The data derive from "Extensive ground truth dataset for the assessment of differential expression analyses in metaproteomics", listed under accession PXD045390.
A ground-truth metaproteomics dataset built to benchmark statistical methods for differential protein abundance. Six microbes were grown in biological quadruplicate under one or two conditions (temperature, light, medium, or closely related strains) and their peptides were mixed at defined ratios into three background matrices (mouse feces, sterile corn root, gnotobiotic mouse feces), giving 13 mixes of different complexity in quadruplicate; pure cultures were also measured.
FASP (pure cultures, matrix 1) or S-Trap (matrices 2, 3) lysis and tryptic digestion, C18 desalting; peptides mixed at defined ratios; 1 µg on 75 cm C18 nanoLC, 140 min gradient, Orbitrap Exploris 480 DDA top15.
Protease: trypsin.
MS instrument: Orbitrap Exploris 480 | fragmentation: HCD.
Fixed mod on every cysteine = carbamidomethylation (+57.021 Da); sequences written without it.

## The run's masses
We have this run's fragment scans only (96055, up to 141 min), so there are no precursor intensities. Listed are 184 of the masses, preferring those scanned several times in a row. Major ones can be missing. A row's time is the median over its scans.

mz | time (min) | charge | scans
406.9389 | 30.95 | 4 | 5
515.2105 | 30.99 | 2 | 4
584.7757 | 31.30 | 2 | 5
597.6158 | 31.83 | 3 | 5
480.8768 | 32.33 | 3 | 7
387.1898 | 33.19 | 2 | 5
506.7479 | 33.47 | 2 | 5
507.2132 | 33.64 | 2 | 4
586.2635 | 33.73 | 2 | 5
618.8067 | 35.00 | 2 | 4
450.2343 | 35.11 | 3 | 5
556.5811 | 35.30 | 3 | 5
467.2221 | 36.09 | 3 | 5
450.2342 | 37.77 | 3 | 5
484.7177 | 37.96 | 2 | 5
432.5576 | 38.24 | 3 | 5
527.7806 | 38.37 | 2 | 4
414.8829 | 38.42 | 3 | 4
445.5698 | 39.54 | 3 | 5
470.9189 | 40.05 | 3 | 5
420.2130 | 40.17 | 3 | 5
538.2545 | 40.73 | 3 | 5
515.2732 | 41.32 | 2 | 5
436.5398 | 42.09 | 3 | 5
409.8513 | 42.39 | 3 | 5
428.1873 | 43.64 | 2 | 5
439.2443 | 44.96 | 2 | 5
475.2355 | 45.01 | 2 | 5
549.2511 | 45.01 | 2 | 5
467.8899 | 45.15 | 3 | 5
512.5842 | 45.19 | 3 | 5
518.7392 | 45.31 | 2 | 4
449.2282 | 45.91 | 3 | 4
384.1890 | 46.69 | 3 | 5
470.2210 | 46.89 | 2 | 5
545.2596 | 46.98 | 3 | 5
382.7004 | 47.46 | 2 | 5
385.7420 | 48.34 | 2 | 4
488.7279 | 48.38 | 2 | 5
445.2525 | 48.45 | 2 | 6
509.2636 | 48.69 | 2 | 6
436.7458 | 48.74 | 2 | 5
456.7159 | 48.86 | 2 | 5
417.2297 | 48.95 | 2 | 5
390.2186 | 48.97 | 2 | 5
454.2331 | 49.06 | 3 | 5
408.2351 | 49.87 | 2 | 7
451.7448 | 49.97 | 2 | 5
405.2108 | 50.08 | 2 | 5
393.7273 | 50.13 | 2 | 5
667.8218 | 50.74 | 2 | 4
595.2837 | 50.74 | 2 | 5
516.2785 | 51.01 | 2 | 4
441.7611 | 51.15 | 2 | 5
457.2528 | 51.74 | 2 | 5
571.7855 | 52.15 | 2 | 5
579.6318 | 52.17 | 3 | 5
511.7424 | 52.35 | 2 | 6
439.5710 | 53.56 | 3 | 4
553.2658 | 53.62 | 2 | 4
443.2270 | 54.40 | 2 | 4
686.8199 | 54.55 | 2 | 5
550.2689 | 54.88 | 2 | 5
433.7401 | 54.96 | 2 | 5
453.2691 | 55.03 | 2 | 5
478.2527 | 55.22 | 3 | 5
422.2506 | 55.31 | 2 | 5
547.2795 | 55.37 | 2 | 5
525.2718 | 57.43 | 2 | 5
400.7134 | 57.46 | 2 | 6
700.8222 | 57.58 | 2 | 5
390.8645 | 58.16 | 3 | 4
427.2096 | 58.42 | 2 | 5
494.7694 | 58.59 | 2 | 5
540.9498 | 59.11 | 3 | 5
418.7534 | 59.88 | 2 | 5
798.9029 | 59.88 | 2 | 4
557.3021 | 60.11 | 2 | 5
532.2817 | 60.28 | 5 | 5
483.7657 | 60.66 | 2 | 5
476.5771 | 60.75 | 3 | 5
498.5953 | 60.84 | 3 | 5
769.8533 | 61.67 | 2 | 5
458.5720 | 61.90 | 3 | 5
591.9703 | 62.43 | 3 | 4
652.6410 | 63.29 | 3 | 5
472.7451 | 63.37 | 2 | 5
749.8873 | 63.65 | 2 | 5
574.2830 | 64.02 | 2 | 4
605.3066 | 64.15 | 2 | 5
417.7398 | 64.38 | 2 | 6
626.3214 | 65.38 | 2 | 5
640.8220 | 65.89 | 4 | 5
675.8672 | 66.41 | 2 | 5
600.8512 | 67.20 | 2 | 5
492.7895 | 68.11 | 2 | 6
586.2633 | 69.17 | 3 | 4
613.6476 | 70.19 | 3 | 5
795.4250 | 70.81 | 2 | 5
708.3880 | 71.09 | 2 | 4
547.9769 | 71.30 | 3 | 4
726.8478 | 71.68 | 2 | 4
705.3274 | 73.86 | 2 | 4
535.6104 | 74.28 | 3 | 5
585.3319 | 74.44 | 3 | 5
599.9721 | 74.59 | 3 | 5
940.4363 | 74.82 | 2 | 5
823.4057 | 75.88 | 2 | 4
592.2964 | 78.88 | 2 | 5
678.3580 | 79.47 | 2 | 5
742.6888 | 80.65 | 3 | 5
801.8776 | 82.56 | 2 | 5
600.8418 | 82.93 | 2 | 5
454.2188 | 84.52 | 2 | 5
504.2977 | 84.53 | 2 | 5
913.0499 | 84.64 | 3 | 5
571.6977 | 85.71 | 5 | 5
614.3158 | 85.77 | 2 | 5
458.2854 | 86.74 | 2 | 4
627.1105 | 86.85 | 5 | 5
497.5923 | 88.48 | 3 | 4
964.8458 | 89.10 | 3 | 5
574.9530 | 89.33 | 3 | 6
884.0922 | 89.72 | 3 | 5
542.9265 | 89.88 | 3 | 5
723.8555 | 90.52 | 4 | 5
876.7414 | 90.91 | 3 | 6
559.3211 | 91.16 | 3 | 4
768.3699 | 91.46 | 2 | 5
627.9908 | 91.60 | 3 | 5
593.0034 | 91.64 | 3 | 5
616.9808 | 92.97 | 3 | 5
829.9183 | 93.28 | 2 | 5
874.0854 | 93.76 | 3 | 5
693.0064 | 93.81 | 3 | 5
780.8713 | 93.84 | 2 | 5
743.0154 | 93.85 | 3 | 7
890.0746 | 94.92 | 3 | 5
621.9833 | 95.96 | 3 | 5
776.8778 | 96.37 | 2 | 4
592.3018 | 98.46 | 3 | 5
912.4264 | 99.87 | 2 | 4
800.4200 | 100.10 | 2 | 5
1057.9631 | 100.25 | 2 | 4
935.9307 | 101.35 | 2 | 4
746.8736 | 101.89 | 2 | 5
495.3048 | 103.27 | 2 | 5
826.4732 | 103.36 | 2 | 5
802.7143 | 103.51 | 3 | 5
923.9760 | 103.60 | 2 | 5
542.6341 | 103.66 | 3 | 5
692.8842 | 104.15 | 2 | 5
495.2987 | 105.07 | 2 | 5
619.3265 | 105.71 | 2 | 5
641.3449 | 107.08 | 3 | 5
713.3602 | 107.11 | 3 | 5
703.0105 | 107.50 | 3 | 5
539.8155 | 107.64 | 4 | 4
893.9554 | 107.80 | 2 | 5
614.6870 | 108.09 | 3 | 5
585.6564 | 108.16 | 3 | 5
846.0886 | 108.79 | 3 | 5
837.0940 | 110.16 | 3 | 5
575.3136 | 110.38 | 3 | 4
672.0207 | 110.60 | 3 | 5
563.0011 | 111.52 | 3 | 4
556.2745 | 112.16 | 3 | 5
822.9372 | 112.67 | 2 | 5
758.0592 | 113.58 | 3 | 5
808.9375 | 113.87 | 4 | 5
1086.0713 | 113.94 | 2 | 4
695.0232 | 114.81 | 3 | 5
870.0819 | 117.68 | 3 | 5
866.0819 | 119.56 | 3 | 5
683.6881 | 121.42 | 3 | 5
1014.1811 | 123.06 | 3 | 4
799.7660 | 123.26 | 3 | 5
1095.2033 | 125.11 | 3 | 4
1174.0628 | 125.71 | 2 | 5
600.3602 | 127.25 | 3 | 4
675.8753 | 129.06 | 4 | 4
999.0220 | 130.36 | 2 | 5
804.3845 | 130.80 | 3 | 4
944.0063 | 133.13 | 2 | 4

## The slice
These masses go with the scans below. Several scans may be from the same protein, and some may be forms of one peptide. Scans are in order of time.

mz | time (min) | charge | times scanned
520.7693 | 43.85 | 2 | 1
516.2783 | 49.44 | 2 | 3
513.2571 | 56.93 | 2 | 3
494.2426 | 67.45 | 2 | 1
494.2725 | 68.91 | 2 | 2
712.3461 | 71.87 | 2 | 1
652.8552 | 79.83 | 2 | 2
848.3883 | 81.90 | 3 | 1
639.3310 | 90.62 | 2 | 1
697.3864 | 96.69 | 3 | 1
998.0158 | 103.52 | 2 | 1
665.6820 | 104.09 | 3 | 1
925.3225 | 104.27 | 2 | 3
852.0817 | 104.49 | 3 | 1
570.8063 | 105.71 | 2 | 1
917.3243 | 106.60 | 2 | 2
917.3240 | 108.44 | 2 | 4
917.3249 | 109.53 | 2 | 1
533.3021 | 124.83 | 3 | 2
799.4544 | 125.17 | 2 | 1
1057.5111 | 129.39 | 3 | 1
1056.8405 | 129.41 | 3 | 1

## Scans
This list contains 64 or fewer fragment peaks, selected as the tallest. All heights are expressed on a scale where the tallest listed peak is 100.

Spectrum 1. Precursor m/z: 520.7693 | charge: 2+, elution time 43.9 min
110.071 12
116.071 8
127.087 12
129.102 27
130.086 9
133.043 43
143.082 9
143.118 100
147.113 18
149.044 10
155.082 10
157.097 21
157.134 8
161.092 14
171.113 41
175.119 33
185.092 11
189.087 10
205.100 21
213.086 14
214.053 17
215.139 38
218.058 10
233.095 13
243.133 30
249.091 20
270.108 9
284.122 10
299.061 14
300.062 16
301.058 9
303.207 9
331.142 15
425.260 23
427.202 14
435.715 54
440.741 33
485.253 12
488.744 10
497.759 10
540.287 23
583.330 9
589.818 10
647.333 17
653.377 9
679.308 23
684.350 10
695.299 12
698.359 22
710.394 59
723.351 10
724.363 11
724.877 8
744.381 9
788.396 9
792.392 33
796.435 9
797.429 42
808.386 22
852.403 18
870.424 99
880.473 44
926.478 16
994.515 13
Peptide: AVCGIDHIR
Posterior probability: 0.99
Also possible: none
Source protein: Ornithine cyclodeaminase (arcB1, Q1MEP3, Rhizobium johnstonii)
Assigned peaks:
110.071 12 imm(H)
116.071 8 none
127.087 12 none
129.102 27 none
130.086 9 none
133.043 43 imm(C(cam))
143.082 9 none
143.118 100 a(2)
147.113 18 none
149.044 10 none
155.082 10 none
157.097 21 none
157.134 8 none
161.092 14 none
171.113 41 b(2)
175.119 33 y(1)
185.092 11 none
189.087 10 none
205.100 21 none
213.086 14 none
214.053 17 none
215.139 38 none
218.058 10 none
233.095 13 none
243.133 30 none
249.091 20 none
270.108 9 none
284.122 10 none
299.061 14 none
300.062 16 none
301.058 9 none
303.207 9 none
331.142 15 b(3)
425.260 23 y(3)
427.202 14 y(7)-NH3++
435.715 54 y(7)++
440.741 33 none
485.253 12 y(8)++
488.744 10 none
497.759 10 none
540.287 23 y(4)
583.330 9 none
589.818 10 none
647.333 17 none
653.377 9 y(5)
679.308 23 none
684.350 10 none
695.299 12 none
698.359 22 none
710.394 59 y(6)
723.351 10 none
724.363 11 none
724.877 8 none
744.381 9 none
788.396 9 none
792.392 33 none
796.435 9 none
797.429 42 none
808.386 22 none
852.403 18 none
870.424 99 y(7)
880.473 44 none
926.478 16 none
994.515 13 none

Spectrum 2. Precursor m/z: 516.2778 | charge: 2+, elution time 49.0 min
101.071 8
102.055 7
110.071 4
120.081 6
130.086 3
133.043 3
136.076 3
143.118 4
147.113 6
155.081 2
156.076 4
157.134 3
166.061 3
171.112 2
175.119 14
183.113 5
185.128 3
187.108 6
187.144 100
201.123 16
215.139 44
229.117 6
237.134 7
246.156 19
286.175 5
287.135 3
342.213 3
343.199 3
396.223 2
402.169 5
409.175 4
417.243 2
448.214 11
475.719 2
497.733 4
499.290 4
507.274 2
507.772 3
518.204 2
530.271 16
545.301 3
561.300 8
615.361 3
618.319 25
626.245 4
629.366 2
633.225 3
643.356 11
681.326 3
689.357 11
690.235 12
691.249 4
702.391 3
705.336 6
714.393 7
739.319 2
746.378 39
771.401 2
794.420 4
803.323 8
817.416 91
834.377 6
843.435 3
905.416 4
Peptide: TLAGAGISDAR
Posterior probability: 0.99
Also possible: none
Source protein: Enoyl-[acyl-carrier-protein] reductase [NADH] (fabI1, Q1MN46, Rhizobium johnstonii)
Assigned peaks:
101.071 8 none
102.055 7 none
110.071 4 none
120.081 6 none
130.086 3 none
133.043 3 none
136.076 3 none
143.118 4 GI-CO internal
147.113 6 none
155.081 2 none
156.076 4 none
157.134 3 LA-CO internal
166.061 3 none
171.112 2 GI internal
175.119 14 y(1)
183.113 5 IS-H2O internal
185.128 3 LA internal
187.108 6 none
187.144 100 a(2)
201.123 16 IS internal
215.139 44 b(2)
229.117 6 none
237.134 7 none
246.156 19 y(2)
286.175 5 b(3)
287.135 3 none
342.213 3 none
343.199 3 b(4)
396.223 2 b(5)-H2O
402.169 5 none
409.175 4 none
417.243 2 none
448.214 11 y(4)
475.719 2 none
497.733 4 none
499.290 4 none
507.274 2 prec-H2O++
507.772 3 none
518.204 2 none
530.271 16 none
545.301 3 none
561.300 8 y(5)
615.361 3 none
618.319 25 y(6)
626.245 4 none
629.366 2 none
633.225 3 none
643.356 11 none
681.326 3 none
689.357 11 y(7)
690.235 12 none
691.249 4 none
702.391 3 none
705.336 6 none
714.393 7 none
739.319 2 none
746.378 39 y(8)
771.401 2 none
794.420 4 none
803.323 8 none
817.416 91 y(9)
834.377 6 none
843.435 3 none
905.416 4 none
Probably mixed in: RPFEIAECQQAAK (3+, m/z 516.59): y(1) 147.113, y(4) 417.243, b(4) 530.271, y(5) 545.301, b(5) 643.356, y(6) 705.336, b(6) 714.393, y(7) 834.377, b(7) 843.435, y(8) 905.416

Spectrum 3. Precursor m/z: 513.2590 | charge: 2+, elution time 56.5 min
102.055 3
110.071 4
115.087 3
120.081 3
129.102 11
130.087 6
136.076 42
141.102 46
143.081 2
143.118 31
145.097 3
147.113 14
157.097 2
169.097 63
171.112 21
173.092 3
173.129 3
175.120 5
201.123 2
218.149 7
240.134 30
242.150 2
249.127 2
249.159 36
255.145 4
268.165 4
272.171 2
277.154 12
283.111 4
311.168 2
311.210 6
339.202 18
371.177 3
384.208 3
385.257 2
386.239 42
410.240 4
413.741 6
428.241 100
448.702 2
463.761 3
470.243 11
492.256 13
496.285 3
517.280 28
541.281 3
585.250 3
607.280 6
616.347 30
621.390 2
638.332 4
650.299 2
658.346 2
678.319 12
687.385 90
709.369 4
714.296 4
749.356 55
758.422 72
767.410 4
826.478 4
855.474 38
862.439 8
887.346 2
Peptide: YLAADYGPR
Posterior probability: 0.99
Also possible: none
Source protein: Enoyl-[acyl-carrier-protein] reductase [NADH] (fabI1, Q1MN46, Rhizobium johnstonii)
Assigned peaks:
102.055 3 none
110.071 4 none
115.087 3 none
120.081 3 none
129.102 11 none
130.087 6 none
136.076 42 imm(Y)
141.102 46 none
143.081 2 none
143.118 31 none
145.097 3 none
147.113 14 none
157.097 2 none
169.097 63 none
171.112 21 none
173.092 3 none
173.129 3 none
175.120 5 y(1)
201.123 2 none
218.149 7 none
240.134 30 none
242.150 2 none
249.127 2 none
249.159 36 a(2)
255.145 4 y(2)-NH3
268.165 4 none
272.171 2 y(2)
277.154 12 b(2)
283.111 4 none
311.168 2 none
311.210 6 none
339.202 18 none
371.177 3 none
384.208 3 none
385.257 2 none
386.239 42 none
410.240 4 none
413.741 6 none
428.241 100 none
448.702 2 none
463.761 3 none
470.243 11 none
492.256 13 y(4)
496.285 3 none
517.280 28 none
541.281 3 none
585.250 3 none
607.280 6 y(5)
616.347 30 none
621.390 2 none
638.332 4 none
650.299 2 none
658.346 2 none
678.319 12 y(6)
687.385 90 none
709.369 4 none
714.296 4 none
749.356 55 y(7)
758.422 72 none
767.410 4 none
826.478 4 none
855.474 38 none
862.439 8 y(8)
887.346 2 none
Probably mixed in: VAPAAVMPAAK (2+, m/z 513.29): y(1) 147.113, b(2) 171.112, y(2) 218.149, b(3) 268.165, b(4) 339.202, y(4) 386.239, b(5) 410.240, y(5) 517.280, y(6) 616.347, y(7) 687.385, y(8) 758.422, y(9) 855.474

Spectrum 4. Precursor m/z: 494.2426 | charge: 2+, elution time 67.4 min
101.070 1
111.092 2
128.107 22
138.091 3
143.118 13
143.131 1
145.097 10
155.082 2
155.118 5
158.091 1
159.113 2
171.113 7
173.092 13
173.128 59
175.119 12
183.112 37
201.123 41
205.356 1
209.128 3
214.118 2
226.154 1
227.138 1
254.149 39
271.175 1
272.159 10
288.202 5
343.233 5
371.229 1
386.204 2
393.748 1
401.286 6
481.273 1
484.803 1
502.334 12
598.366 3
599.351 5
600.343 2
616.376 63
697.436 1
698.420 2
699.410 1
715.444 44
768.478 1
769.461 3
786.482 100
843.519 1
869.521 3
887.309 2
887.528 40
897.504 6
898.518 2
Peptide: unknown
Seems to contain ions of: VTAVNTLLR (2+, m/z 493.80): y(1) 175.119, b(2) 201.123, b(3) 272.159, y(2) 288.202, b(4) 371.229, y(3) 401.286, y(4) 502.334, y(5) 616.376, y(6) 715.444, y(7) 786.482, y(8) 887.528

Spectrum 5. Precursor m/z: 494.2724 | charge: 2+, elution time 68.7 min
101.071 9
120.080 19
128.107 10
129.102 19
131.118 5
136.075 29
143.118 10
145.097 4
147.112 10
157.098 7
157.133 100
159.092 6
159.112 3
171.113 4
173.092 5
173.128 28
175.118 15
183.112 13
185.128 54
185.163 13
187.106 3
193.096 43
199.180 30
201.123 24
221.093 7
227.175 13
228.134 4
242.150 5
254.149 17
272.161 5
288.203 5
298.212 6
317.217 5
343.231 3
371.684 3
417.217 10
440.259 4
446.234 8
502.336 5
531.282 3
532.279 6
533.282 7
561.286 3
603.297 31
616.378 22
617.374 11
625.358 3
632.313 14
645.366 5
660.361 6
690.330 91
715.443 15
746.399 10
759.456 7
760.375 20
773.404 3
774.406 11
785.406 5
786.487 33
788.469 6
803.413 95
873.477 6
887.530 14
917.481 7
Peptide: AILSWNQR
Posterior probability: 0.95
Also possible: none
Source protein: Enoyl-[acyl-carrier-protein] reductase [NADH] (fabI1, Q1MN46, Rhizobium johnstonii)
Assigned peaks:
101.071 9 imm(Q)
120.080 19 none
128.107 10 none
129.102 19 none
131.118 5 none
136.075 29 none
143.118 10 none
145.097 4 none
147.112 10 none
157.098 7 none
157.133 100 a(2)
159.092 6 imm(W)
159.112 3 none
171.113 4 none
173.092 5 none
173.128 28 LS-CO internal
175.118 15 y(1)
183.112 13 LS-H2O internal
185.128 54 b(2)
185.163 13 none
187.106 3 none
193.096 43 none
199.180 30 IL-CO internal
201.123 24 LS internal
221.093 7 none
227.175 13 IL internal
228.134 4 none
242.150 5 none
254.149 17 none
272.161 5 none
288.203 5 none
298.212 6 b(3)
317.217 5 none
343.231 3 none
371.684 3 none
417.217 10 y(3)
440.259 4 none
446.234 8 none
502.336 5 none
531.282 3 none
532.279 6 none
533.282 7 none
561.286 3 none
603.297 31 y(4)
616.378 22 none
617.374 11 none
625.358 3 none
632.313 14 none
645.366 5 none
660.361 6 none
690.330 91 y(5)
715.443 15 none
746.399 10 none
759.456 7 none
760.375 20 none
773.404 3 none
774.406 11 none
785.406 5 y(6)-H2O
786.487 33 none
788.469 6 none
803.413 95 y(6)
873.477 6 none
887.530 14 none
917.481 7 none

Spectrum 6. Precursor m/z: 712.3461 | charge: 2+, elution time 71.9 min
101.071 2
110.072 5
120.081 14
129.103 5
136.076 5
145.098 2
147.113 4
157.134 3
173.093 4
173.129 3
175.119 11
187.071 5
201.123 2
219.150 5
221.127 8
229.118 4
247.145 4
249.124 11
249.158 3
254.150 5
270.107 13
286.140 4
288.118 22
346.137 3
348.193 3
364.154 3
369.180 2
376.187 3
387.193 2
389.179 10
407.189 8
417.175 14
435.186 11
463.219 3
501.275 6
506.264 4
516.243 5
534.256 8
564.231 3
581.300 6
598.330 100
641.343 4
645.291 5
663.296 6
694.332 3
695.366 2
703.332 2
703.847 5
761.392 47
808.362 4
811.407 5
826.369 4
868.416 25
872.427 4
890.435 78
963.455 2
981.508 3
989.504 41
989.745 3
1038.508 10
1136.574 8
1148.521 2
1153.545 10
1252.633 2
Peptide: ADTFVEYPPQTR
Posterior probability: 0.99
Also possible: none
Source protein: Ornithine cyclodeaminase (arcB1, Q1MEP3, Rhizobium johnstonii)
Assigned peaks:
101.071 2 imm(Q)
110.072 5 none
120.081 14 imm(F)
129.103 5 none
136.076 5 imm(Y)
145.098 2 none
147.113 4 none
157.134 3 none
173.093 4 none
173.129 3 none
175.119 11 y(1)
187.071 5 b(2)
201.123 2 VE-CO internal
219.150 5 FV-CO internal
221.127 8 TF-CO internal
229.118 4 VE internal
247.145 4 FV internal
249.124 11 TF internal
249.158 3 none
254.150 5 none
270.107 13 b(3)-H2O
286.140 4 none
288.118 22 b(3)
346.137 3 none
348.193 3 TFV internal
364.154 3 none
369.180 2 none
376.187 3 FVE internal
387.193 2 y(3)-NH3
389.179 10 none
407.189 8 a(4)
417.175 14 b(4)-H2O
435.186 11 b(4)
463.219 3 DTFV internal
501.275 6 y(4)
506.264 4 a(5)
516.243 5 b(5)-H2O
534.256 8 b(5)
564.231 3 none
581.300 6 y(5)-NH3
598.330 100 y(5)
641.343 4 none
645.291 5 b(6)-H2O
663.296 6 b(6)
694.332 3 none
695.366 2 none
703.332 2 prec-H2O++
703.847 5 none
761.392 47 y(6)
808.362 4 none
811.407 5 none
826.369 4 b(7)
868.416 25 none
872.427 4 y(7)-H2O
890.435 78 y(7)
963.455 2 none
981.508 3 none
989.504 41 y(8)
989.745 3 none
1038.508 10 none
1136.574 8 y(9)
1148.521 2 b(10)
1153.545 10 none
1252.633 2 none

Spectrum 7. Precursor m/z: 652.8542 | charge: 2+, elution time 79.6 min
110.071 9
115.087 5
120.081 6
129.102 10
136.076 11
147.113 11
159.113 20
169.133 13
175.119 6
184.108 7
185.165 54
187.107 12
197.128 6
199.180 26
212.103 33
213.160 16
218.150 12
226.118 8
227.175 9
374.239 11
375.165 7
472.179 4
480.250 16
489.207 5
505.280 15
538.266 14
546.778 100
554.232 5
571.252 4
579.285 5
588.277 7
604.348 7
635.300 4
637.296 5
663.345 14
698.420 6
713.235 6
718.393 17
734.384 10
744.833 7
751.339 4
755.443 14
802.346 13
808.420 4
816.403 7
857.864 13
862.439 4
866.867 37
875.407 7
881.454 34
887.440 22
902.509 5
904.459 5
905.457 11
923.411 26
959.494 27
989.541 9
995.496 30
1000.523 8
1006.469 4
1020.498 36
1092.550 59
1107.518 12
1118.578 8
Peptide: VIPNYNVMGVAK
Posterior probability: 0.99
Also possible: none
Source protein: Enoyl-[acyl-carrier-protein] reductase [NADH] (fabI1, Q1MN46, Rhizobium johnstonii)
Assigned peaks:
110.071 9 none
115.087 5 none
120.081 6 none
129.102 10 y(1)-H2O
136.076 11 imm(Y)
147.113 11 y(1)
159.113 20 none
169.133 13 none
175.119 6 none
184.108 7 PN-CO internal
185.165 54 a(2)
187.107 12 none
197.128 6 none
199.180 26 none
212.103 33 PN internal
213.160 16 b(2)
218.150 12 y(2)
226.118 8 none
227.175 9 none
374.239 11 y(4)
375.165 7 PNY internal
472.179 4 none
480.250 16 none
489.207 5 PNYN internal
505.280 15 y(5)
538.266 14 y(10)-NH3++
546.778 100 y(10)++
554.232 5 none
571.252 4 none
579.285 5 none
588.277 7 PNYNV internal
604.348 7 y(6)
635.300 4 none
637.296 5 none
663.345 14 none
698.420 6 none
713.235 6 none
718.393 17 y(7)
734.384 10 none
744.833 7 none
751.339 4 none
755.443 14 none
802.346 13 none
808.420 4 none
816.403 7 none
857.864 13 none
862.439 4 none
866.867 37 none
875.407 7 none
881.454 34 y(8)
887.440 22 none
902.509 5 none
904.459 5 none
905.457 11 none
923.411 26 none
959.494 27 none
989.541 9 none
995.496 30 y(9)
1000.523 8 none
1006.469 4 none
1020.498 36 none
1092.550 59 y(10)
1107.518 12 none
1118.578 8 none

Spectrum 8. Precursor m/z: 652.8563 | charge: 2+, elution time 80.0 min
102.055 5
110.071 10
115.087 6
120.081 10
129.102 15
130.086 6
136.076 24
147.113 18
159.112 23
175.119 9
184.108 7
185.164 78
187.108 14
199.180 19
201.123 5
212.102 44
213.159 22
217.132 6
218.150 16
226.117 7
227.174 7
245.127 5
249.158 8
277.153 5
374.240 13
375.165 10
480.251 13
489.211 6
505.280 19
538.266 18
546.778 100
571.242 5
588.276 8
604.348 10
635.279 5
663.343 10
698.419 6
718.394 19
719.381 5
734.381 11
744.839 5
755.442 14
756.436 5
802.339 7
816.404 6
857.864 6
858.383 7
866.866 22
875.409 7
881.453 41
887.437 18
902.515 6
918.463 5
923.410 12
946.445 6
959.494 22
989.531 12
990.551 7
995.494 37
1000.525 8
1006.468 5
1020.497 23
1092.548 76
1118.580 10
Same precursor as scan 7 and at about the same time. Shared peaks include scan 7's y(4), y(5), y(6), y(7), y(8), y(9), y(10) and y(10)++.
Peptide: VIPNYNVMGVAK
Posterior probability: 0.99
Also possible: none
Source protein: Enoyl-[acyl-carrier-protein] reductase [NADH] (fabI1, Q1MN46, Rhizobium johnstonii)
Assigned peaks:
102.055 5 none
110.071 10 none
115.087 6 none
120.081 10 none
129.102 15 y(1)-H2O
130.086 6 y(1)-NH3
136.076 24 imm(Y)
147.113 18 y(1)
159.112 23 none
175.119 9 none
184.108 7 PN-CO internal
185.164 78 a(2)
187.108 14 none
199.180 19 none
201.123 5 y(2)-NH3
212.102 44 PN internal
213.159 22 b(2)
217.132 6 none
218.150 16 y(2)
226.117 7 none
227.174 7 none
245.127 5 none
249.158 8 none
277.153 5 none
374.240 13 y(4)
375.165 10 PNY internal
480.251 13 none
489.211 6 PNYN internal
505.280 19 y(5)
538.266 18 y(10)-NH3++
546.778 100 y(10)++
571.242 5 none
588.276 8 PNYNV internal
604.348 10 y(6)
635.279 5 none
663.343 10 none
698.419 6 none
718.394 19 y(7)
719.381 5 none
734.381 11 none
744.839 5 none
755.442 14 none
756.436 5 none
802.339 7 none
816.404 6 none
857.864 6 none
858.383 7 none
866.866 22 none
875.409 7 none
881.453 41 y(8)
887.437 18 none
902.515 6 none
918.463 5 none
923.410 12 none
946.445 6 none
959.494 22 none
989.531 12 none
990.551 7 none
995.494 37 y(9)
1000.525 8 none
1006.468 5 none
1020.497 23 none
1092.548 76 y(10)
1118.580 10 none
Probably mixed in: IHPGTFYALPQAPQQYK (3+, m/z 653.67): y(5) 663.343, y(6) 734.381, b(7) 816.404, b(8) 887.437, y(8) 959.494, b(9) 1000.525

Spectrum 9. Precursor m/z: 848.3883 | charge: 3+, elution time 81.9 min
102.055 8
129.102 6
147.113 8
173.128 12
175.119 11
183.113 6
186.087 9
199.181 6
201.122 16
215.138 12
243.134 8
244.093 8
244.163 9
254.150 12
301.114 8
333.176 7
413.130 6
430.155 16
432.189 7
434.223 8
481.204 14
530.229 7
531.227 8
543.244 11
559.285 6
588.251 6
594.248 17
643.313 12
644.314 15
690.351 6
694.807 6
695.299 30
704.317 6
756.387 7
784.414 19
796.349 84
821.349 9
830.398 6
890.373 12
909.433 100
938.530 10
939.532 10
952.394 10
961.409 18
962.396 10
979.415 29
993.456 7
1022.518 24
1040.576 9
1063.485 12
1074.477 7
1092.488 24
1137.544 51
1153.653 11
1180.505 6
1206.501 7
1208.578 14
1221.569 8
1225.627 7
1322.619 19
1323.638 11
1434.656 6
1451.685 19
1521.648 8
Peptide: VTACSSSQSAIENADIITTCTADK
Posterior probability: 0.99
Also possible: none
Source protein: Ornithine cyclodeaminase (arcB1, Q1MEP3, Rhizobium johnstonii)
Assigned peaks:
102.055 8 imm(E)
129.102 6 y(1)-H2O
147.113 8 y(1)
173.128 12 a(2)
175.119 11 none
183.113 6 b(2)-H2O
186.087 9 NA internal
199.181 6 none
201.122 16 b(2)
215.138 12 IT internal
243.134 8 IE internal
244.093 8 EN internal
244.163 9 a(3)
254.150 12 b(3)-H2O
301.114 8 NAD internal
333.176 7 y(3)
413.130 6 none
430.155 16 ENAD internal
432.189 7 b(4)
434.223 8 y(4)
481.204 14 none
530.229 7 none
531.227 8 none
543.244 11 none
559.285 6 none
588.251 6 b(6)-H2O
594.248 17 y(5)
643.313 12 none
644.314 15 none
690.351 6 none
694.807 6 none
695.299 30 y(6)
704.317 6 none
756.387 7 none
784.414 19 none
796.349 84 y(7)
821.349 9 b(8)
830.398 6 none
890.373 12 b(9)-H2O
909.433 100 y(8)
938.530 10 none
939.532 10 none
952.394 10 none
961.409 18 b(10)-H2O
962.396 10 b(10)-NH3
979.415 29 b(10)
993.456 7 none
1022.518 24 y(9)
1040.576 9 none
1063.485 12 none
1074.477 7 b(11)-H2O
1092.488 24 b(11)
1137.544 51 y(10)
1153.653 11 none
1180.505 6 none
1206.501 7 none
1208.578 14 y(11)
1221.569 8 none
1225.627 7 none
1322.619 19 y(12)
1323.638 11 none
1434.656 6 y(13)-NH3
1451.685 19 y(13)
1521.648 8 b(15)

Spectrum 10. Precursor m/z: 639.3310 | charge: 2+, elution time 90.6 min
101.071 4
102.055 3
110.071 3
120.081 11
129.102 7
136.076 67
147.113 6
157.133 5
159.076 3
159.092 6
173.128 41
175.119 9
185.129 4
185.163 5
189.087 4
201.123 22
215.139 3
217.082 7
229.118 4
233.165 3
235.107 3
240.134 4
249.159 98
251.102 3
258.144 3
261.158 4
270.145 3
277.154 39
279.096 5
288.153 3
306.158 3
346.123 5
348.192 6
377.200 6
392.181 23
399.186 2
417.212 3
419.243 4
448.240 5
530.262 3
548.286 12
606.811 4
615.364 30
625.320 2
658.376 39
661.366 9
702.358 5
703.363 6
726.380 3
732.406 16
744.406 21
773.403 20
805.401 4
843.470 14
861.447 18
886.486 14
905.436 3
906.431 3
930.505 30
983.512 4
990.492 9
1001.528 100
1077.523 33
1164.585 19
Peptide: LYDIDPLATEK
Posterior probability: 0.99
Also possible: none
Source protein: Ornithine cyclodeaminase (arcB1, Q1MEP3, Rhizobium johnstonii)
Assigned peaks:
101.071 4 none
102.055 3 imm(E)
110.071 3 none
120.081 11 none
129.102 7 y(1)-H2O
136.076 67 imm(Y)
147.113 6 y(1)
157.133 5 LA-CO internal
159.076 3 none
159.092 6 none
173.128 41 none
175.119 9 none
185.129 4 LA internal
185.163 5 none
189.087 4 none
201.123 22 DI-CO internal
215.139 3 none
217.082 7 none
229.118 4 DI internal
233.165 3 none
235.107 3 none
240.134 4 none
249.159 98 a(2)
251.102 3 YD-CO internal
258.144 3 y(2)-H2O
261.158 4 none
270.145 3 none
277.154 39 b(2)
279.096 5 YD internal
288.153 3 none
306.158 3 none
346.123 5 none
348.192 6 none
377.200 6 y(3)
392.181 23 b(3)
399.186 2 none
417.212 3 none
419.243 4 none
448.240 5 y(4)
530.262 3 none
548.286 12 none
606.811 4 none
615.364 30 none
625.320 2 none
658.376 39 y(6)
661.366 9 none
702.358 5 none
703.363 6 none
726.380 3 none
732.406 16 none
744.406 21 none
773.403 20 y(7)
805.401 4 none
843.470 14 none
861.447 18 none
886.486 14 y(8)
905.436 3 none
906.431 3 none
930.505 30 none
983.512 4 y(9)-H2O
990.492 9 none
1001.528 100 none
1077.523 33 none
1164.585 19 y(10)

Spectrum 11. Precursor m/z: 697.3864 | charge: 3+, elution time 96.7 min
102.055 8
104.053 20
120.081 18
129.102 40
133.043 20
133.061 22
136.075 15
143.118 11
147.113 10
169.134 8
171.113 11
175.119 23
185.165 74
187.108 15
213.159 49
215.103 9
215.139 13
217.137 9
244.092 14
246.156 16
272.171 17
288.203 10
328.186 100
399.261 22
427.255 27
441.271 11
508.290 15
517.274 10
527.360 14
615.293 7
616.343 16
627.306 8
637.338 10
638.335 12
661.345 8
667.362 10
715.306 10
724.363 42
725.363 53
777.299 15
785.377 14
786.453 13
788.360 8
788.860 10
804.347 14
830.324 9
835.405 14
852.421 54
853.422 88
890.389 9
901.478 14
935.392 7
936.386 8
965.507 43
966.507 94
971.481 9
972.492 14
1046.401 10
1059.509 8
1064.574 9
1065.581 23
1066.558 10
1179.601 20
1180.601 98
Peptide: no reliable match
Seems to contain ions of: VLDVLQSEGYIR (2+, m/z 696.38): y(1) 175.119, b(2) 213.159, y(2) 288.203, b(3) 328.186, b(4) 427.255, y(4) 508.290, y(6) 724.363, y(7) 852.421, y(8) 965.507, y(9) 1064.574, y(10) 1179.601

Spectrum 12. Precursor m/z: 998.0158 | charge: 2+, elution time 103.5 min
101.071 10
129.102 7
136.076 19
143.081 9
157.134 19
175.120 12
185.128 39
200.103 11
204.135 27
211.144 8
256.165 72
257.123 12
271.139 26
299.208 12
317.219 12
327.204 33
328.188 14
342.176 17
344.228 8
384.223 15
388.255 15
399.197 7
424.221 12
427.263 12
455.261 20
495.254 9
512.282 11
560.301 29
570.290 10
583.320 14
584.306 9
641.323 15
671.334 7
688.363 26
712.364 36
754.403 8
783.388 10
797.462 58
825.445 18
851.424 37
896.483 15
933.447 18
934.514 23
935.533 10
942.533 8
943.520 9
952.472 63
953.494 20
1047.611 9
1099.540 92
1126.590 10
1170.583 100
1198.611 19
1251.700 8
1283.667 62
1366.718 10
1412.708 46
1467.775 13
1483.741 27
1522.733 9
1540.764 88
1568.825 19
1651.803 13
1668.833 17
Peptide: ALAAQGAELAFTYQGDALGK
Posterior probability: 0.99
Also possible: none
Source protein: Enoyl-[acyl-carrier-protein] reductase [NADH] (fabI1, Q1MN46, Rhizobium johnstonii)
Assigned peaks:
101.071 10 imm(Q)
129.102 7 y(1)-H2O
136.076 19 imm(Y)
143.081 9 AA internal
157.134 19 a(2)
175.120 12 none
185.128 39 b(2)
200.103 11 AQ internal
204.135 27 y(2)
211.144 8 none
256.165 72 b(3)
257.123 12 AQG internal
271.139 26 AAQ internal
299.208 12 y(3)-H2O
317.219 12 y(3)
327.204 33 b(4)
328.188 14 none
342.176 17 none
344.228 8 none
384.223 15 LAAQ internal
388.255 15 y(4)
399.197 7 none
424.221 12 none
427.263 12 a(5)
455.261 20 b(5)
495.254 9 b(6)-NH3
512.282 11 b(6)
560.301 29 y(6)
570.290 10 none
583.320 14 b(7)
584.306 9 none
641.323 15 none
671.334 7 y(7)-NH3
688.363 26 y(7)
712.364 36 b(8)
754.403 8 none
783.388 10 none
797.462 58 none
825.445 18 b(9)
851.424 37 y(8)
896.483 15 b(10)
933.447 18 none
934.514 23 none
935.533 10 none
942.533 8 none
943.520 9 none
952.472 63 y(9)
953.494 20 y(19)-H2O++
1047.611 9 none
1099.540 92 y(10)
1126.590 10 b(12)-H2O
1170.583 100 y(11)
1198.611 19 none
1251.700 8 none
1283.667 62 y(12)
1366.718 10 none
1412.708 46 y(13)
1467.775 13 none
1483.741 27 y(14)
1522.733 9 none
1540.764 88 y(15)
1568.825 19 none
1651.803 13 y(16)-NH3
1668.833 17 y(16)
Probably mixed in: VDLVTTDGFLHPNAVLQR (2+, m/z 998.04): y(1) 175.120, b(3) 328.188, y(7) 797.462, y(9) 1047.611, b(11) 1198.611, y(11) 1251.700, y(12) 1366.718, y(13) 1467.775, y(14) 1568.825

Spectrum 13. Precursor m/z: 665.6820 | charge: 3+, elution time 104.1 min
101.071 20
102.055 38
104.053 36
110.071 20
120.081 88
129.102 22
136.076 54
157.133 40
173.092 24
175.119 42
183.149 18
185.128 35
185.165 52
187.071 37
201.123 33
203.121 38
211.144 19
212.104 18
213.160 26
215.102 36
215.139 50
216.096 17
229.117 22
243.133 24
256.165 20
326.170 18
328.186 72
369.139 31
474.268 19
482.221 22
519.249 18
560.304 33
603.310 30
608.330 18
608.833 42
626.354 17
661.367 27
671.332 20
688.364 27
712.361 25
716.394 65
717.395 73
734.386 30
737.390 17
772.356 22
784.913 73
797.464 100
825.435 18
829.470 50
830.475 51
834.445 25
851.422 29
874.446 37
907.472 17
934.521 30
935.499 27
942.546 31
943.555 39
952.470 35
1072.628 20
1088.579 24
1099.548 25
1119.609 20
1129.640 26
Same neutral mass as scan 12, at another charge. Shared peaks include scan 12's b(3), b(8), b(9), y(6), y(7), y(8), y(9) and y(10).
Peptide: ALAAQGAELAFTYQGDALGK
Posterior probability: 0.90
Also possible: none
Source protein: Enoyl-[acyl-carrier-protein] reductase [NADH] (fabI1, Q1MN46, Rhizobium johnstonii)
Assigned peaks:
101.071 20 imm(Q)
102.055 38 imm(E)
104.053 36 none
110.071 20 none
120.081 88 imm(F)
129.102 22 y(1)-H2O
136.076 54 imm(Y)
157.133 40 a(2)
173.092 24 none
175.119 42 none
183.149 18 none
185.128 35 b(2)
185.165 52 none
187.071 37 none
201.123 33 none
203.121 38 none
211.144 19 none
212.104 18 none
213.160 26 none
215.102 36 none
215.139 50 none
216.096 17 none
229.117 22 none
243.133 24 none
256.165 20 b(3)
326.170 18 none
328.186 72 none
369.139 31 none
474.268 19 none
482.221 22 none
519.249 18 none
560.304 33 y(6)
603.310 30 none
608.330 18 none
608.833 42 none
626.354 17 none
661.367 27 none
671.332 20 y(7)-NH3
688.364 27 y(7)
712.361 25 b(8)
716.394 65 none
717.395 73 none
734.386 30 none
737.390 17 none
772.356 22 none
784.913 73 none
797.464 100 none
825.435 18 b(9)
829.470 50 none
830.475 51 none
834.445 25 none
851.422 29 y(8)
874.446 37 none
907.472 17 none
934.521 30 none
935.499 27 none
942.546 31 none
943.555 39 none
952.470 35 y(9)
1072.628 20 none
1088.579 24 none
1099.548 25 y(10)
1119.609 20 none
1129.640 26 none

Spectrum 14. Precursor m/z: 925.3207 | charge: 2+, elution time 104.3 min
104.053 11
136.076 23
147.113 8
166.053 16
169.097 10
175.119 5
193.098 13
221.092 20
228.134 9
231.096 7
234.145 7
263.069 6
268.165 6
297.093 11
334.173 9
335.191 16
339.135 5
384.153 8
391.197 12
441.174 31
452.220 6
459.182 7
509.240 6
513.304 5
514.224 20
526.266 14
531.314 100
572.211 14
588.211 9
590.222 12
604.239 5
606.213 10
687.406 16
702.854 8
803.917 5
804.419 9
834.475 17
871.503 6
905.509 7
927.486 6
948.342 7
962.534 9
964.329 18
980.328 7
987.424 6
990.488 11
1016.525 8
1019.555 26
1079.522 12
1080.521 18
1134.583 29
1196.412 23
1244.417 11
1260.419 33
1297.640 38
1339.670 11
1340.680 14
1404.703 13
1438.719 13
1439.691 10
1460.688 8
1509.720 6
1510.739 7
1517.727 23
Peptide: ESAGGGMPGGM[+15.9949]GGMGGMDMM[+15.9949]
Posterior probability: 0.50
Also possible: ESAGGGMPGGMGGM[+15.9949]GGMDMM[+15.9949] - 0.10; ESAGGGMPGGMGGMGGM[+15.9949]DMM[+15.9949] - 0.10; ESAGGGMPGGM[+15.9949]GGMGGMDM[+15.9949]M - 0.10
The site of the modification is ambiguous.
Source protein: Chaperonin GroEL 1 (groEL1, Q1MKX4, Rhizobium johnstonii) (or a close relative), if the peptide is right
Assigned peaks (first sequence):
104.053 11 imm(M)
136.076 23 none
147.113 8 none
166.053 16 y(1)
169.097 10 none
175.119 5 none
193.098 13 none
221.092 20 none
228.134 9 none
231.096 7 none
234.145 7 none
263.069 6 none
268.165 6 none
297.093 11 y(2)
334.173 9 none
335.191 16 none
339.135 5 none
384.153 8 b(5)-H2O
391.197 12 none
441.174 31 b(6)-H2O
452.220 6 none
459.182 7 b(6)
509.240 6 none
513.304 5 none
514.224 20 none
526.266 14 none
531.314 100 none
572.211 14 b(7)-H2O
588.211 9 none
590.222 12 b(7)
604.239 5 none
606.213 10 none
687.406 16 none
702.854 8 none
803.917 5 none
804.419 9 none
834.475 17 none
871.503 6 none
905.509 7 none
927.486 6 none
948.342 7 none
962.534 9 none
964.329 18 none
980.328 7 none
987.424 6 none
990.488 11 none
1016.525 8 none
1019.555 26 none
1079.522 12 none
1080.521 18 none
1134.583 29 none
1196.412 23 y(13)-CH4SO
1244.417 11 none
1260.419 33 y(13)
1297.640 38 none
1339.670 11 none
1340.680 14 none
1404.703 13 none
1438.719 13 none
1439.691 10 none
1460.688 8 none
1509.720 6 none
1510.739 7 none
1517.727 23 none
Probably mixed in: GYIGYYDGGAFGVPVTSK (2+, m/z 925.95): y(1) 147.113, b(2) 221.092, y(2) 234.145, b(3) 334.173, y(3) 335.191, b(4) 391.197, y(5) 531.314, y(7) 687.406, y(8) 834.475, y(9) 905.509, y(10) 962.534, y(11) 1019.555, y(12) 1134.583, y(13) 1297.640, y(15) 1517.727

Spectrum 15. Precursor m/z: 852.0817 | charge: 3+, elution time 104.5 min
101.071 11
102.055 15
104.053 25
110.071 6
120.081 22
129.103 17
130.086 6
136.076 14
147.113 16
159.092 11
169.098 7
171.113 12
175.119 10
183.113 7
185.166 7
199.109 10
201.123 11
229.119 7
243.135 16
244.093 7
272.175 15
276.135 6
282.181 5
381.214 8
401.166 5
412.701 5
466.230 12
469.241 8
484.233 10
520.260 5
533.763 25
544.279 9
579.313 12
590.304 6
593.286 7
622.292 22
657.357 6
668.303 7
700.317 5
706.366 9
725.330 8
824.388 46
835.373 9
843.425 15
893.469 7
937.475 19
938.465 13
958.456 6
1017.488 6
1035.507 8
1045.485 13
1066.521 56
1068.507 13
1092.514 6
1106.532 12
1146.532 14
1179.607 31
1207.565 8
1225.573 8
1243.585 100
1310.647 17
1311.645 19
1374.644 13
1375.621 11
Peptide: VASHSGEGVIELMPTSDGEIYSFK as its M+1 isotope
Posterior probability: 0.99
Also possible: none
Source protein: Ornithine cyclodeaminase (arcB1, Q1MEP3, Rhizobium johnstonii)
Assigned peaks:
101.071 11 none
102.055 15 imm(E)
104.053 25 imm(M)
110.071 6 imm(H)
120.081 22 imm(F)
129.103 17 y(1)-H2O
130.086 6 y(1)-NH3
136.076 14 imm(Y)
147.113 16 y(1)
159.092 11 none
169.098 7 none
171.113 12 b(2)
175.119 10 none
183.113 7 none
185.166 7 none
199.109 10 PT internal
201.123 11 none
229.119 7 none
243.135 16 IE internal
244.093 7 GEG internal
272.175 15 none
276.135 6 none
282.181 5 none
381.214 8 y(3)
401.166 5 PTSD internal
412.701 5 b(9)++
466.230 12 none
469.241 8 b(10)++
484.233 10 none
520.260 5 none
533.763 25 b(11)++
544.279 9 y(4)
579.313 12 none
590.304 6 b(12)++
593.286 7 none
622.292 22 y(11)++
657.357 6 y(5)
668.303 7 b(7)
700.317 5 none
706.366 9 none
725.330 8 b(8)
824.388 46 b(9)
835.373 9 none
843.425 15 y(7)
893.469 7 none
937.475 19 b(10)
938.465 13 none
958.456 6 y(8)
1017.488 6 none
1035.507 8 none
1045.485 13 y(9)
1066.521 56 b(11)
1068.507 13 none
1092.514 6 none
1106.532 12 none
1146.532 14 y(10)
1179.607 31 b(12)
1207.565 8 none
1225.573 8 y(11)-H2O
1243.585 100 y(11)
1310.647 17 b(13)
1311.645 19 b(13) isotope
1374.644 13 y(12)
1375.621 11 none

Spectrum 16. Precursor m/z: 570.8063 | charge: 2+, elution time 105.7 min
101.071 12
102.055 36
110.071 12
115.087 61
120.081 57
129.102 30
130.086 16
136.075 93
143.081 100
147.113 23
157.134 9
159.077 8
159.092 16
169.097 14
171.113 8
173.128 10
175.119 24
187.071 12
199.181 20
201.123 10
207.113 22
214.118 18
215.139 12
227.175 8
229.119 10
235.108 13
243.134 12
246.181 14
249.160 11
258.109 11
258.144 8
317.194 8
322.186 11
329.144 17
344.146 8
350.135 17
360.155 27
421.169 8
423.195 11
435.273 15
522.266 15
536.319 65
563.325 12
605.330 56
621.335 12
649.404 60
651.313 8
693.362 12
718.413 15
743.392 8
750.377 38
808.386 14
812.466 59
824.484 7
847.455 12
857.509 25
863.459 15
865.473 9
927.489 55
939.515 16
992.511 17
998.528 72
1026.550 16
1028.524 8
Peptide: AAADYLTLFR
Posterior probability: 0.99
Also possible: none
Source protein: Proline iminopeptidase (pRL100270, Q1M7N3, Rhizobium johnstonii)
Assigned peaks:
101.071 12 none
102.055 36 none
110.071 12 none
115.087 61 a(2)
120.081 57 imm(F)
129.102 30 none
130.086 16 none
136.075 93 imm(Y)
143.081 100 b(2)
147.113 23 none
157.134 9 none
159.077 8 AD-CO internal
159.092 16 none
169.097 14 none
171.113 8 none
173.128 10 none
175.119 24 y(1)
187.071 12 AD internal
199.181 20 none
201.123 10 none
207.113 22 none
214.118 18 b(3)
215.139 12 LT internal
227.175 8 none
229.119 10 none
235.108 13 none
243.134 12 none
246.181 14 none
249.160 11 none
258.109 11 AAD internal
258.144 8 none
317.194 8 none
322.186 11 y(2)
329.144 17 b(4)
344.146 8 none
350.135 17 ADY internal
360.155 27 none
421.169 8 AADY internal
423.195 11 none
435.273 15 y(3)
522.266 15 none
536.319 65 y(4)
563.325 12 none
605.330 56 none
621.335 12 none
649.404 60 y(5)
651.313 8 none
693.362 12 none
718.413 15 none
743.392 8 none
750.377 38 none
808.386 14 none
812.466 59 y(6)
824.484 7 none
847.455 12 none
857.509 25 none
863.459 15 none
865.473 9 none
927.489 55 y(7)
939.515 16 none
992.511 17 none
998.528 72 y(8)
1026.550 16 none
1028.524 8 none
Probably mixed in: VEHGVVEIELPFDVK (3+, m/z 570.64): y(1) 147.113, b(2) 229.119, y(2) 246.181, b(4) 423.195, b(5) 522.266, y(5) 605.330, b(6) 621.335, y(6) 718.413, b(7) 750.377, y(7) 847.455, b(8) 863.459

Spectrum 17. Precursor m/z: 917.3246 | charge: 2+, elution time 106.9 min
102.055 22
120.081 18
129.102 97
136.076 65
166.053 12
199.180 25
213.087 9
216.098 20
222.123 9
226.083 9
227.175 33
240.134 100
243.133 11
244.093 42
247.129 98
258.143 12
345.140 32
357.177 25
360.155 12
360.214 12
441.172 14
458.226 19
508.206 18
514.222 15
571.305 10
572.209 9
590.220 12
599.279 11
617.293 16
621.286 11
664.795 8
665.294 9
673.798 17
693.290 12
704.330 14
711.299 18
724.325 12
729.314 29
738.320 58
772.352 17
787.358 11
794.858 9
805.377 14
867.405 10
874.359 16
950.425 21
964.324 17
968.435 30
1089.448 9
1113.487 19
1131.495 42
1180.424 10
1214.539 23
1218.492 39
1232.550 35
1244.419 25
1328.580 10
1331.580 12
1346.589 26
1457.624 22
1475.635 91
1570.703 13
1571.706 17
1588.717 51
Peptide: ESAGGGMPGGM[+15.9949]GGMGGMDMM
Posterior probability: 0.20
Also possible: ESAGGGMPGGMGGMGGM[+15.9949]DMM - 0.15; ESAGGGMPGGMGGM[+15.9949]GGMDMM - 0.15; ESAGGGMPGGMGGMGGMDM[+15.9949]M - 0.05
The site of the modification is ambiguous.
Source protein: Chaperonin GroEL 1 (groEL1, Q1MKX4, Rhizobium johnstonii) (or a close relative), if the peptide is right
Assigned peaks (first sequence):
102.055 22 a(1)
120.081 18 none
129.102 97 none
136.076 65 none
166.053 12 none
199.180 25 none
213.087 9 none
216.098 20 none
222.123 9 none
226.083 9 none
227.175 33 none
240.134 100 none
243.133 11 none
244.093 42 none
247.129 98 none
258.143 12 none
345.140 32 b(4)
357.177 25 none
360.155 12 none
360.214 12 none
441.172 14 b(6)-H2O
458.226 19 none
508.206 18 none
514.222 15 none
571.305 10 none
572.209 9 b(7)-H2O
590.220 12 b(7)
599.279 11 none
617.293 16 none
621.286 11 none
664.795 8 none
665.294 9 none
673.798 17 none
693.290 12 none
704.330 14 none
711.299 18 none
724.325 12 none
729.314 29 none
738.320 58 none
772.352 17 none
787.358 11 none
794.858 9 none
805.377 14 none
867.405 10 none
874.359 16 none
950.425 21 none
964.324 17 none
968.435 30 none
1089.448 9 none
1113.487 19 none
1131.495 42 none
1180.424 10 y(13)-CH4SO
1214.539 23 none
1218.492 39 none
1232.550 35 none
1244.419 25 y(13)
1328.580 10 none
1331.580 12 none
1346.589 26 none
1457.624 22 none
1475.635 91 none
1570.703 13 none
1571.706 17 none
1588.717 51 none
Probably mixed in: EKPDFSTYYTNELLD (2+, m/z 917.92): y(2) 247.129, b(2) 258.143, y(3) 360.214, b(5) 617.293, b(6) 704.330, b(7) 805.377, y(7) 867.405, b(8) 968.435, b(9) 1131.495, b(10) 1232.550, b(11) 1346.589, b(12) 1475.635, b(13) 1588.717

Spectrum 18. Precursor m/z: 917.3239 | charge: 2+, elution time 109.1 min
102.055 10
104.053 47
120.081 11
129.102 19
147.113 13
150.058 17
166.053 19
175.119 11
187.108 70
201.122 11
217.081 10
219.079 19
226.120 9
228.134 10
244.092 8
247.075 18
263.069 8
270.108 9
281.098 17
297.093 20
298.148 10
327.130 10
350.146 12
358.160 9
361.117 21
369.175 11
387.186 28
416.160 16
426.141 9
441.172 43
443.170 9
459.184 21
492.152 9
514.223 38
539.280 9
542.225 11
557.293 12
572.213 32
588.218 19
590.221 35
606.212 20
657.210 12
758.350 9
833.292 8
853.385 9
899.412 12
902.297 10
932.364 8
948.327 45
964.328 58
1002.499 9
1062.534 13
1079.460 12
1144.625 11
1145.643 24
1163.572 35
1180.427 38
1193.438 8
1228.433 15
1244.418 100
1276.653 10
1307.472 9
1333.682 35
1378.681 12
Peptide: ESAGGGMPGGMGGM[+15.9949]GGMDMM
Posterior probability: 0.55
Also possible: ESAGGGMPGGMGGMGGM[+15.9949]DMM - 0.15; ESAGGGMPGGMGGMGGMDM[+15.9949]M - 0.10
The site of the modification is ambiguous.
Source protein: Chaperonin GroEL 1 (groEL1, Q1MKX4, Rhizobium johnstonii) (or a close relative)
Assigned peaks (first sequence):
102.055 10 a(1)
104.053 47 imm(M)
120.081 11 none
129.102 19 none
147.113 13 none
150.058 17 y(1)
166.053 19 none
175.119 11 none
187.108 70 none
201.122 11 none
217.081 10 b(2)
219.079 19 none
226.120 9 none
228.134 10 none
244.092 8 none
247.075 18 none
263.069 8 none
270.108 9 b(3)-H2O
281.098 17 y(2)
297.093 20 none
298.148 10 none
327.130 10 b(4)-H2O
350.146 12 none
358.160 9 none
361.117 21 GGMD internal
369.175 11 none
387.186 28 none
416.160 16 none
426.141 9 none
441.172 43 b(6)-H2O
443.170 9 none
459.184 21 b(6)
492.152 9 none
514.223 38 none
539.280 9 none
542.225 11 none
557.293 12 none
572.213 32 b(7)-H2O
588.218 19 none
590.221 35 b(7)
606.212 20 none
657.210 12 none
758.350 9 none
833.292 8 none
853.385 9 none
899.412 12 none
902.297 10 y(9)
932.364 8 b(11)
948.327 45 none
964.328 58 none
1002.499 9 none
1062.534 13 none
1079.460 12 none
1144.625 11 none
1145.643 24 none
1163.572 35 none
1180.427 38 y(13)-CH4SO
1193.438 8 b(14)
1228.433 15 none
1244.418 100 y(13)
1276.653 10 none
1307.472 9 b(16)
1333.682 35 none
1378.681 12 none

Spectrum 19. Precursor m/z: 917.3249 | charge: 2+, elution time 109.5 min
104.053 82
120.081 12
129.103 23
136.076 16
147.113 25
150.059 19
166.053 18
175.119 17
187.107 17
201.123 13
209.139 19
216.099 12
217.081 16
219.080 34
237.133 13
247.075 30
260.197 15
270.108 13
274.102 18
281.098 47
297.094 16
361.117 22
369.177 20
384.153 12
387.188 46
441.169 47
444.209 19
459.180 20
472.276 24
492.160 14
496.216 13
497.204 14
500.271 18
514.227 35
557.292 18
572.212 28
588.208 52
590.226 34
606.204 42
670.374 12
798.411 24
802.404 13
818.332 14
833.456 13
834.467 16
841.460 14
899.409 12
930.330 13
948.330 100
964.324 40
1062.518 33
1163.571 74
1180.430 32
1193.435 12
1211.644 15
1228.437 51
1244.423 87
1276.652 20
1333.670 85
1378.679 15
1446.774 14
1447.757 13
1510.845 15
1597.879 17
Peptide: ESAGGGMPGGM[+15.9949]GGMGGMDMM
Posterior probability: 0.70
Also possible: ESAGGGMPGGMGGM[+15.9949]GGMDMM - 0.20
The site of the modification is ambiguous.
Source protein: Chaperonin GroEL 1 (groEL1, Q1MKX4, Rhizobium johnstonii) (or a close relative)
Assigned peaks (first sequence):
104.053 82 imm(M)
120.081 12 none
129.103 23 none
136.076 16 none
147.113 25 none
150.059 19 y(1)
166.053 18 none
175.119 17 none
187.107 17 none
201.123 13 none
209.139 19 none
216.099 12 SAG internal
217.081 16 b(2)
219.080 34 none
237.133 13 none
247.075 30 none
260.197 15 none
270.108 13 b(3)-H2O
274.102 18 none
281.098 47 y(2)
297.094 16 none
361.117 22 GGMD internal
369.177 20 none
384.153 12 b(5)-H2O
387.188 46 none
441.169 47 b(6)-H2O
444.209 19 none
459.180 20 b(6)
472.276 24 none
492.160 14 none
496.216 13 none
497.204 14 none
500.271 18 none
514.227 35 none
557.292 18 none
572.212 28 b(7)-H2O
588.208 52 none
590.226 34 b(7)
606.204 42 none
670.374 12 none
798.411 24 none
802.404 13 none
818.332 14 none
833.456 13 none
834.467 16 none
841.460 14 none
899.409 12 none
930.330 13 b(11)-H2O
948.330 100 none
964.324 40 none
1062.518 33 none
1163.571 74 none
1180.430 32 none
1193.435 12 b(14)
1211.644 15 none
1228.437 51 none
1244.423 87 y(13)
1276.652 20 none
1333.670 85 none
1378.679 15 none
1446.774 14 none
1447.757 13 none
1510.845 15 none
1597.879 17 none

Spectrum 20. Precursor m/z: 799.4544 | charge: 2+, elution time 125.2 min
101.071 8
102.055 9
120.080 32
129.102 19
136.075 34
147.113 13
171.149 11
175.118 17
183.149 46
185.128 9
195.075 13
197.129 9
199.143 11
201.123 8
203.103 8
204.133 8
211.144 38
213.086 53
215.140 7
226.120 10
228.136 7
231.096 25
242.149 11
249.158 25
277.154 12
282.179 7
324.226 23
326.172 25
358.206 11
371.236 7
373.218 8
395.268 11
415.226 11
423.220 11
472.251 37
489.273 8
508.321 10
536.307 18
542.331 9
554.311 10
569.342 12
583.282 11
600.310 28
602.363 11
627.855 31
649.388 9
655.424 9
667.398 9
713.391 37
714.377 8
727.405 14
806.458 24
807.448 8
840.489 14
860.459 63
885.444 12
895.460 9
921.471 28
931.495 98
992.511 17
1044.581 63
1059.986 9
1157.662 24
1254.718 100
Peptide: ETLPLLAFLQGGPGGK
Posterior probability: 0.99
Also possible: none
Source protein: Proline iminopeptidase (pRL100270, Q1M7N3, Rhizobium johnstonii)
Assigned peaks:
101.071 8 imm(Q)
102.055 9 a(1)
120.080 32 imm(F)
129.102 19 y(1)-H2O
136.075 34 none
147.113 13 y(1)
171.149 11 none
175.118 17 none
183.149 46 LP-CO internal
185.128 9 LA internal
195.075 13 none
197.129 9 TL-H2O internal
199.143 11 none
201.123 8 none
203.103 8 a(2)
204.133 8 y(2)
211.144 38 LP internal
213.086 53 b(2)-H2O
215.140 7 TL internal
226.120 10 none
228.136 7 none
231.096 25 b(2)
242.149 11 LQ internal
249.158 25 none
277.154 12 none
282.179 7 none
324.226 23 LPL internal
326.172 25 b(3)-H2O
358.206 11 y(4)
371.236 7 none
373.218 8 none
395.268 11 none
415.226 11 y(5)
423.220 11 b(4)-H2O
472.251 37 y(6)
489.273 8 none
508.321 10 none
536.307 18 b(5)-H2O
542.331 9 PLLAF internal
554.311 10 b(5)
569.342 12 none
583.282 11 y(7)-NH3
600.310 28 y(7)
602.363 11 none
627.855 31 y(13)++
649.388 9 b(6)-H2O
655.424 9 none
667.398 9 b(6)
713.391 37 y(8)
714.377 8 none
727.405 14 none
806.458 24 none
807.448 8 none
840.489 14 none
860.459 63 y(9)
885.444 12 none
895.460 9 none
921.471 28 none
931.495 98 y(10)
992.511 17 none
1044.581 63 y(11)
1059.986 9 none
1157.662 24 y(12)
1254.718 100 y(13)

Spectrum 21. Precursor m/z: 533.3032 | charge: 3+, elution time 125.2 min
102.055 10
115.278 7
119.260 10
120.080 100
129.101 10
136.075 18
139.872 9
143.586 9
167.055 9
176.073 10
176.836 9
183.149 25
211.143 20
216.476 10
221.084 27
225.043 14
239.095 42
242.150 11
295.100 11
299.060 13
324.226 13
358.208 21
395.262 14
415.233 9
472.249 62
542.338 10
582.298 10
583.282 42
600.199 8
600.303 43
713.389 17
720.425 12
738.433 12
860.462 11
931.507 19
The same neutral mass as scan 20, in a different charge state and at about the same time. The peaks in common include scan 20's y(4), y(5), y(6), y(7), y(8), y(9) and y(10).
Peptide: ETLPLLAFLQGGPGGK
Posterior probability: 0.90
Also possible: none
Source protein: Proline iminopeptidase (pRL100270, Q1M7N3, Rhizobium johnstonii)
Assigned peaks:
102.055 10 a(1)
115.278 7 none
119.260 10 none
120.080 100 imm(F)
129.101 10 y(1)-H2O
136.075 18 none
139.872 9 none
143.586 9 none
167.055 9 none
176.073 10 none
176.836 9 none
183.149 25 LP-CO internal
211.143 20 LP internal
216.476 10 none
221.084 27 none
225.043 14 none
239.095 42 none
242.150 11 LQ internal
295.100 11 none
299.060 13 none
324.226 13 LPL internal
358.208 21 y(4)
395.262 14 PLLA internal
415.233 9 y(5)
472.249 62 y(6)
542.338 10 none
582.298 10 none
583.282 42 y(7)-NH3
600.199 8 none
600.303 43 y(7)
713.389 17 y(8)
720.425 12 b(7)-H2O
738.433 12 b(7)
860.462 11 y(9)
931.507 19 y(10)

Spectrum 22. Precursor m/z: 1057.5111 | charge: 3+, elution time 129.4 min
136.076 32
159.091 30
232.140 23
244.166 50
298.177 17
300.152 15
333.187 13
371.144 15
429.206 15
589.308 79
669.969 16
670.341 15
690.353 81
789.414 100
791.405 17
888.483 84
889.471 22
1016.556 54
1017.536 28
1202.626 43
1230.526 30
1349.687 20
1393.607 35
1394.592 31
Peptide: IEGEIQQMDADYPVTEFWQVVTGQATGR as its M+2 isotope
Posterior probability: 0.99
Also possible: none
Source protein: Ornithine cyclodeaminase (arcB1, Q1MEP3, Rhizobium johnstonii)
Assigned peaks:
136.076 32 imm(Y)
159.091 30 imm(W)
232.140 23 y(2)
244.166 50 none
298.177 17 PVT internal
300.152 15 b(3)
333.187 13 y(3)
371.144 15 none
429.206 15 b(4)
589.308 79 y(6)
669.969 16 none
670.341 15 b(6)
690.353 81 y(7)
789.414 100 y(8)
791.405 17 none
888.483 84 y(9)
889.471 22 none
1016.556 54 y(10)
1017.536 28 none
1202.626 43 y(11)
1230.526 30 b(11)
1349.687 20 y(12)
1393.607 35 b(12)
1394.592 31 none

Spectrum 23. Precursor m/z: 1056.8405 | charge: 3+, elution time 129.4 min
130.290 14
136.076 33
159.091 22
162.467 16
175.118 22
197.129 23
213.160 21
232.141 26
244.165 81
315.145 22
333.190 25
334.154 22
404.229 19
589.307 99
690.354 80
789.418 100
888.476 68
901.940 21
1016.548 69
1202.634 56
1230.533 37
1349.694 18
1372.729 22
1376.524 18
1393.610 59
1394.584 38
Peptide: IEGEIQQMDADYPVTEFWQVVTGQATGR
Posterior probability: 0.90
Also possible: none
Source protein: Ornithine cyclodeaminase (arcB1, Q1MEP3, Rhizobium johnstonii)
Assigned peaks:
130.290 14 none
136.076 33 imm(Y)
159.091 22 imm(W)
162.467 16 none
175.118 22 y(1)
197.129 23 PV internal
213.160 21 none
232.141 26 y(2)
244.165 81 none
315.145 22 WQ internal
333.190 25 y(3)
334.154 22 FW internal
404.229 19 y(4)
589.307 99 y(6)
690.354 80 y(7)
789.418 100 y(8)
888.476 68 y(9)
901.940 21 none
1016.548 69 y(10)
1202.634 56 y(11)
1230.533 37 b(11)
1349.694 18 y(12)
1372.729 22 none
1376.524 18 none
1393.610 59 b(12)
1394.584 38 none

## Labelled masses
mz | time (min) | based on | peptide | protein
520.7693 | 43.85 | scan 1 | AVCGIDHIR | arcB1
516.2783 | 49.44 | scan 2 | TLAGAGISDAR | fabI1
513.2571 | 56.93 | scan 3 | YLAADYGPR | fabI1
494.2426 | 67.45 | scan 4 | not assigned | -
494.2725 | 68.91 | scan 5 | AILSWNQR | fabI1
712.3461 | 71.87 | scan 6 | ADTFVEYPPQTR | arcB1
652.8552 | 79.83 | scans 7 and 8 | VIPNYNVMGVAK | fabI1
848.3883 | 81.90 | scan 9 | VTACSSSQSAIENADIITTCTADK | arcB1
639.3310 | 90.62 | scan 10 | LYDIDPLATEK | arcB1
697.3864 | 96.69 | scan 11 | not assigned | -
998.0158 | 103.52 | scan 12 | ALAAQGAELAFTYQGDALGK | fabI1
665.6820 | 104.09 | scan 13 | ALAAQGAELAFTYQGDALGK | fabI1
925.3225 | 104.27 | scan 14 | ESAGGGMPGGM[+15.9949]GGMGGMDMM[+15.9949] (uncertain) | groEL1 (or a close relative), if the peptide is right
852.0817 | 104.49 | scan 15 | VASHSGEGVIELMPTSDGEIYSFK as its M+1 isotope | arcB1
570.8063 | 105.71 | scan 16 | AAADYLTLFR | Proline iminopeptidase (Q1M7N3)
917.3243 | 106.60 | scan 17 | ESAGGGMPGGM[+15.9949]GGMGGMDMM (only a guess) | groEL1 (or a close relative), if the peptide is right
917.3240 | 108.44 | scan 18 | ESAGGGMPGGMGGM[+15.9949]GGMDMM (site uncertain) | groEL1 (or a close relative)
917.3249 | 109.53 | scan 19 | ESAGGGMPGGM[+15.9949]GGMGGMDMM (site uncertain) | groEL1 (or a close relative)
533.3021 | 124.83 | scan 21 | ETLPLLAFLQGGPGGK | Proline iminopeptidase (Q1M7N3)
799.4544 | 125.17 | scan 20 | ETLPLLAFLQGGPGGK | Proline iminopeptidase (Q1M7N3)
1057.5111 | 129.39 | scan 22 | IEGEIQQMDADYPVTEFWQVVTGQATGR as its M+2 isotope | arcB1
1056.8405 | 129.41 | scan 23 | IEGEIQQMDADYPVTEFWQVVTGQATGR | arcB1

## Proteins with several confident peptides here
- Scans 1, 6, 9, 10, 15, 22 and 23: 6 peptides of Ornithine cyclodeaminase (arcB1, Q1MEP3, Rhizobium johnstonii). These scans cover residues 56-79, 160-179, 191-214 and 252-291 of its 351 residues.
- Scans 2, 3, 5, 7, 8, 12 and 13: 5 peptides of Enoyl-[acyl-carrier-protein] reductase [NADH] (fabI1, Q1MN46, Rhizobium johnstonii). These scans cover residues 28-47, 152-163, 172-180 and 194-212 of its 268 residues.
- Scans 16, 20 and 21: 2 peptides of Proline iminopeptidase (pRL100270, Q1M7N3, Rhizobium johnstonii). These scans cover residues 46-61 and 109-118 of its 432 residues.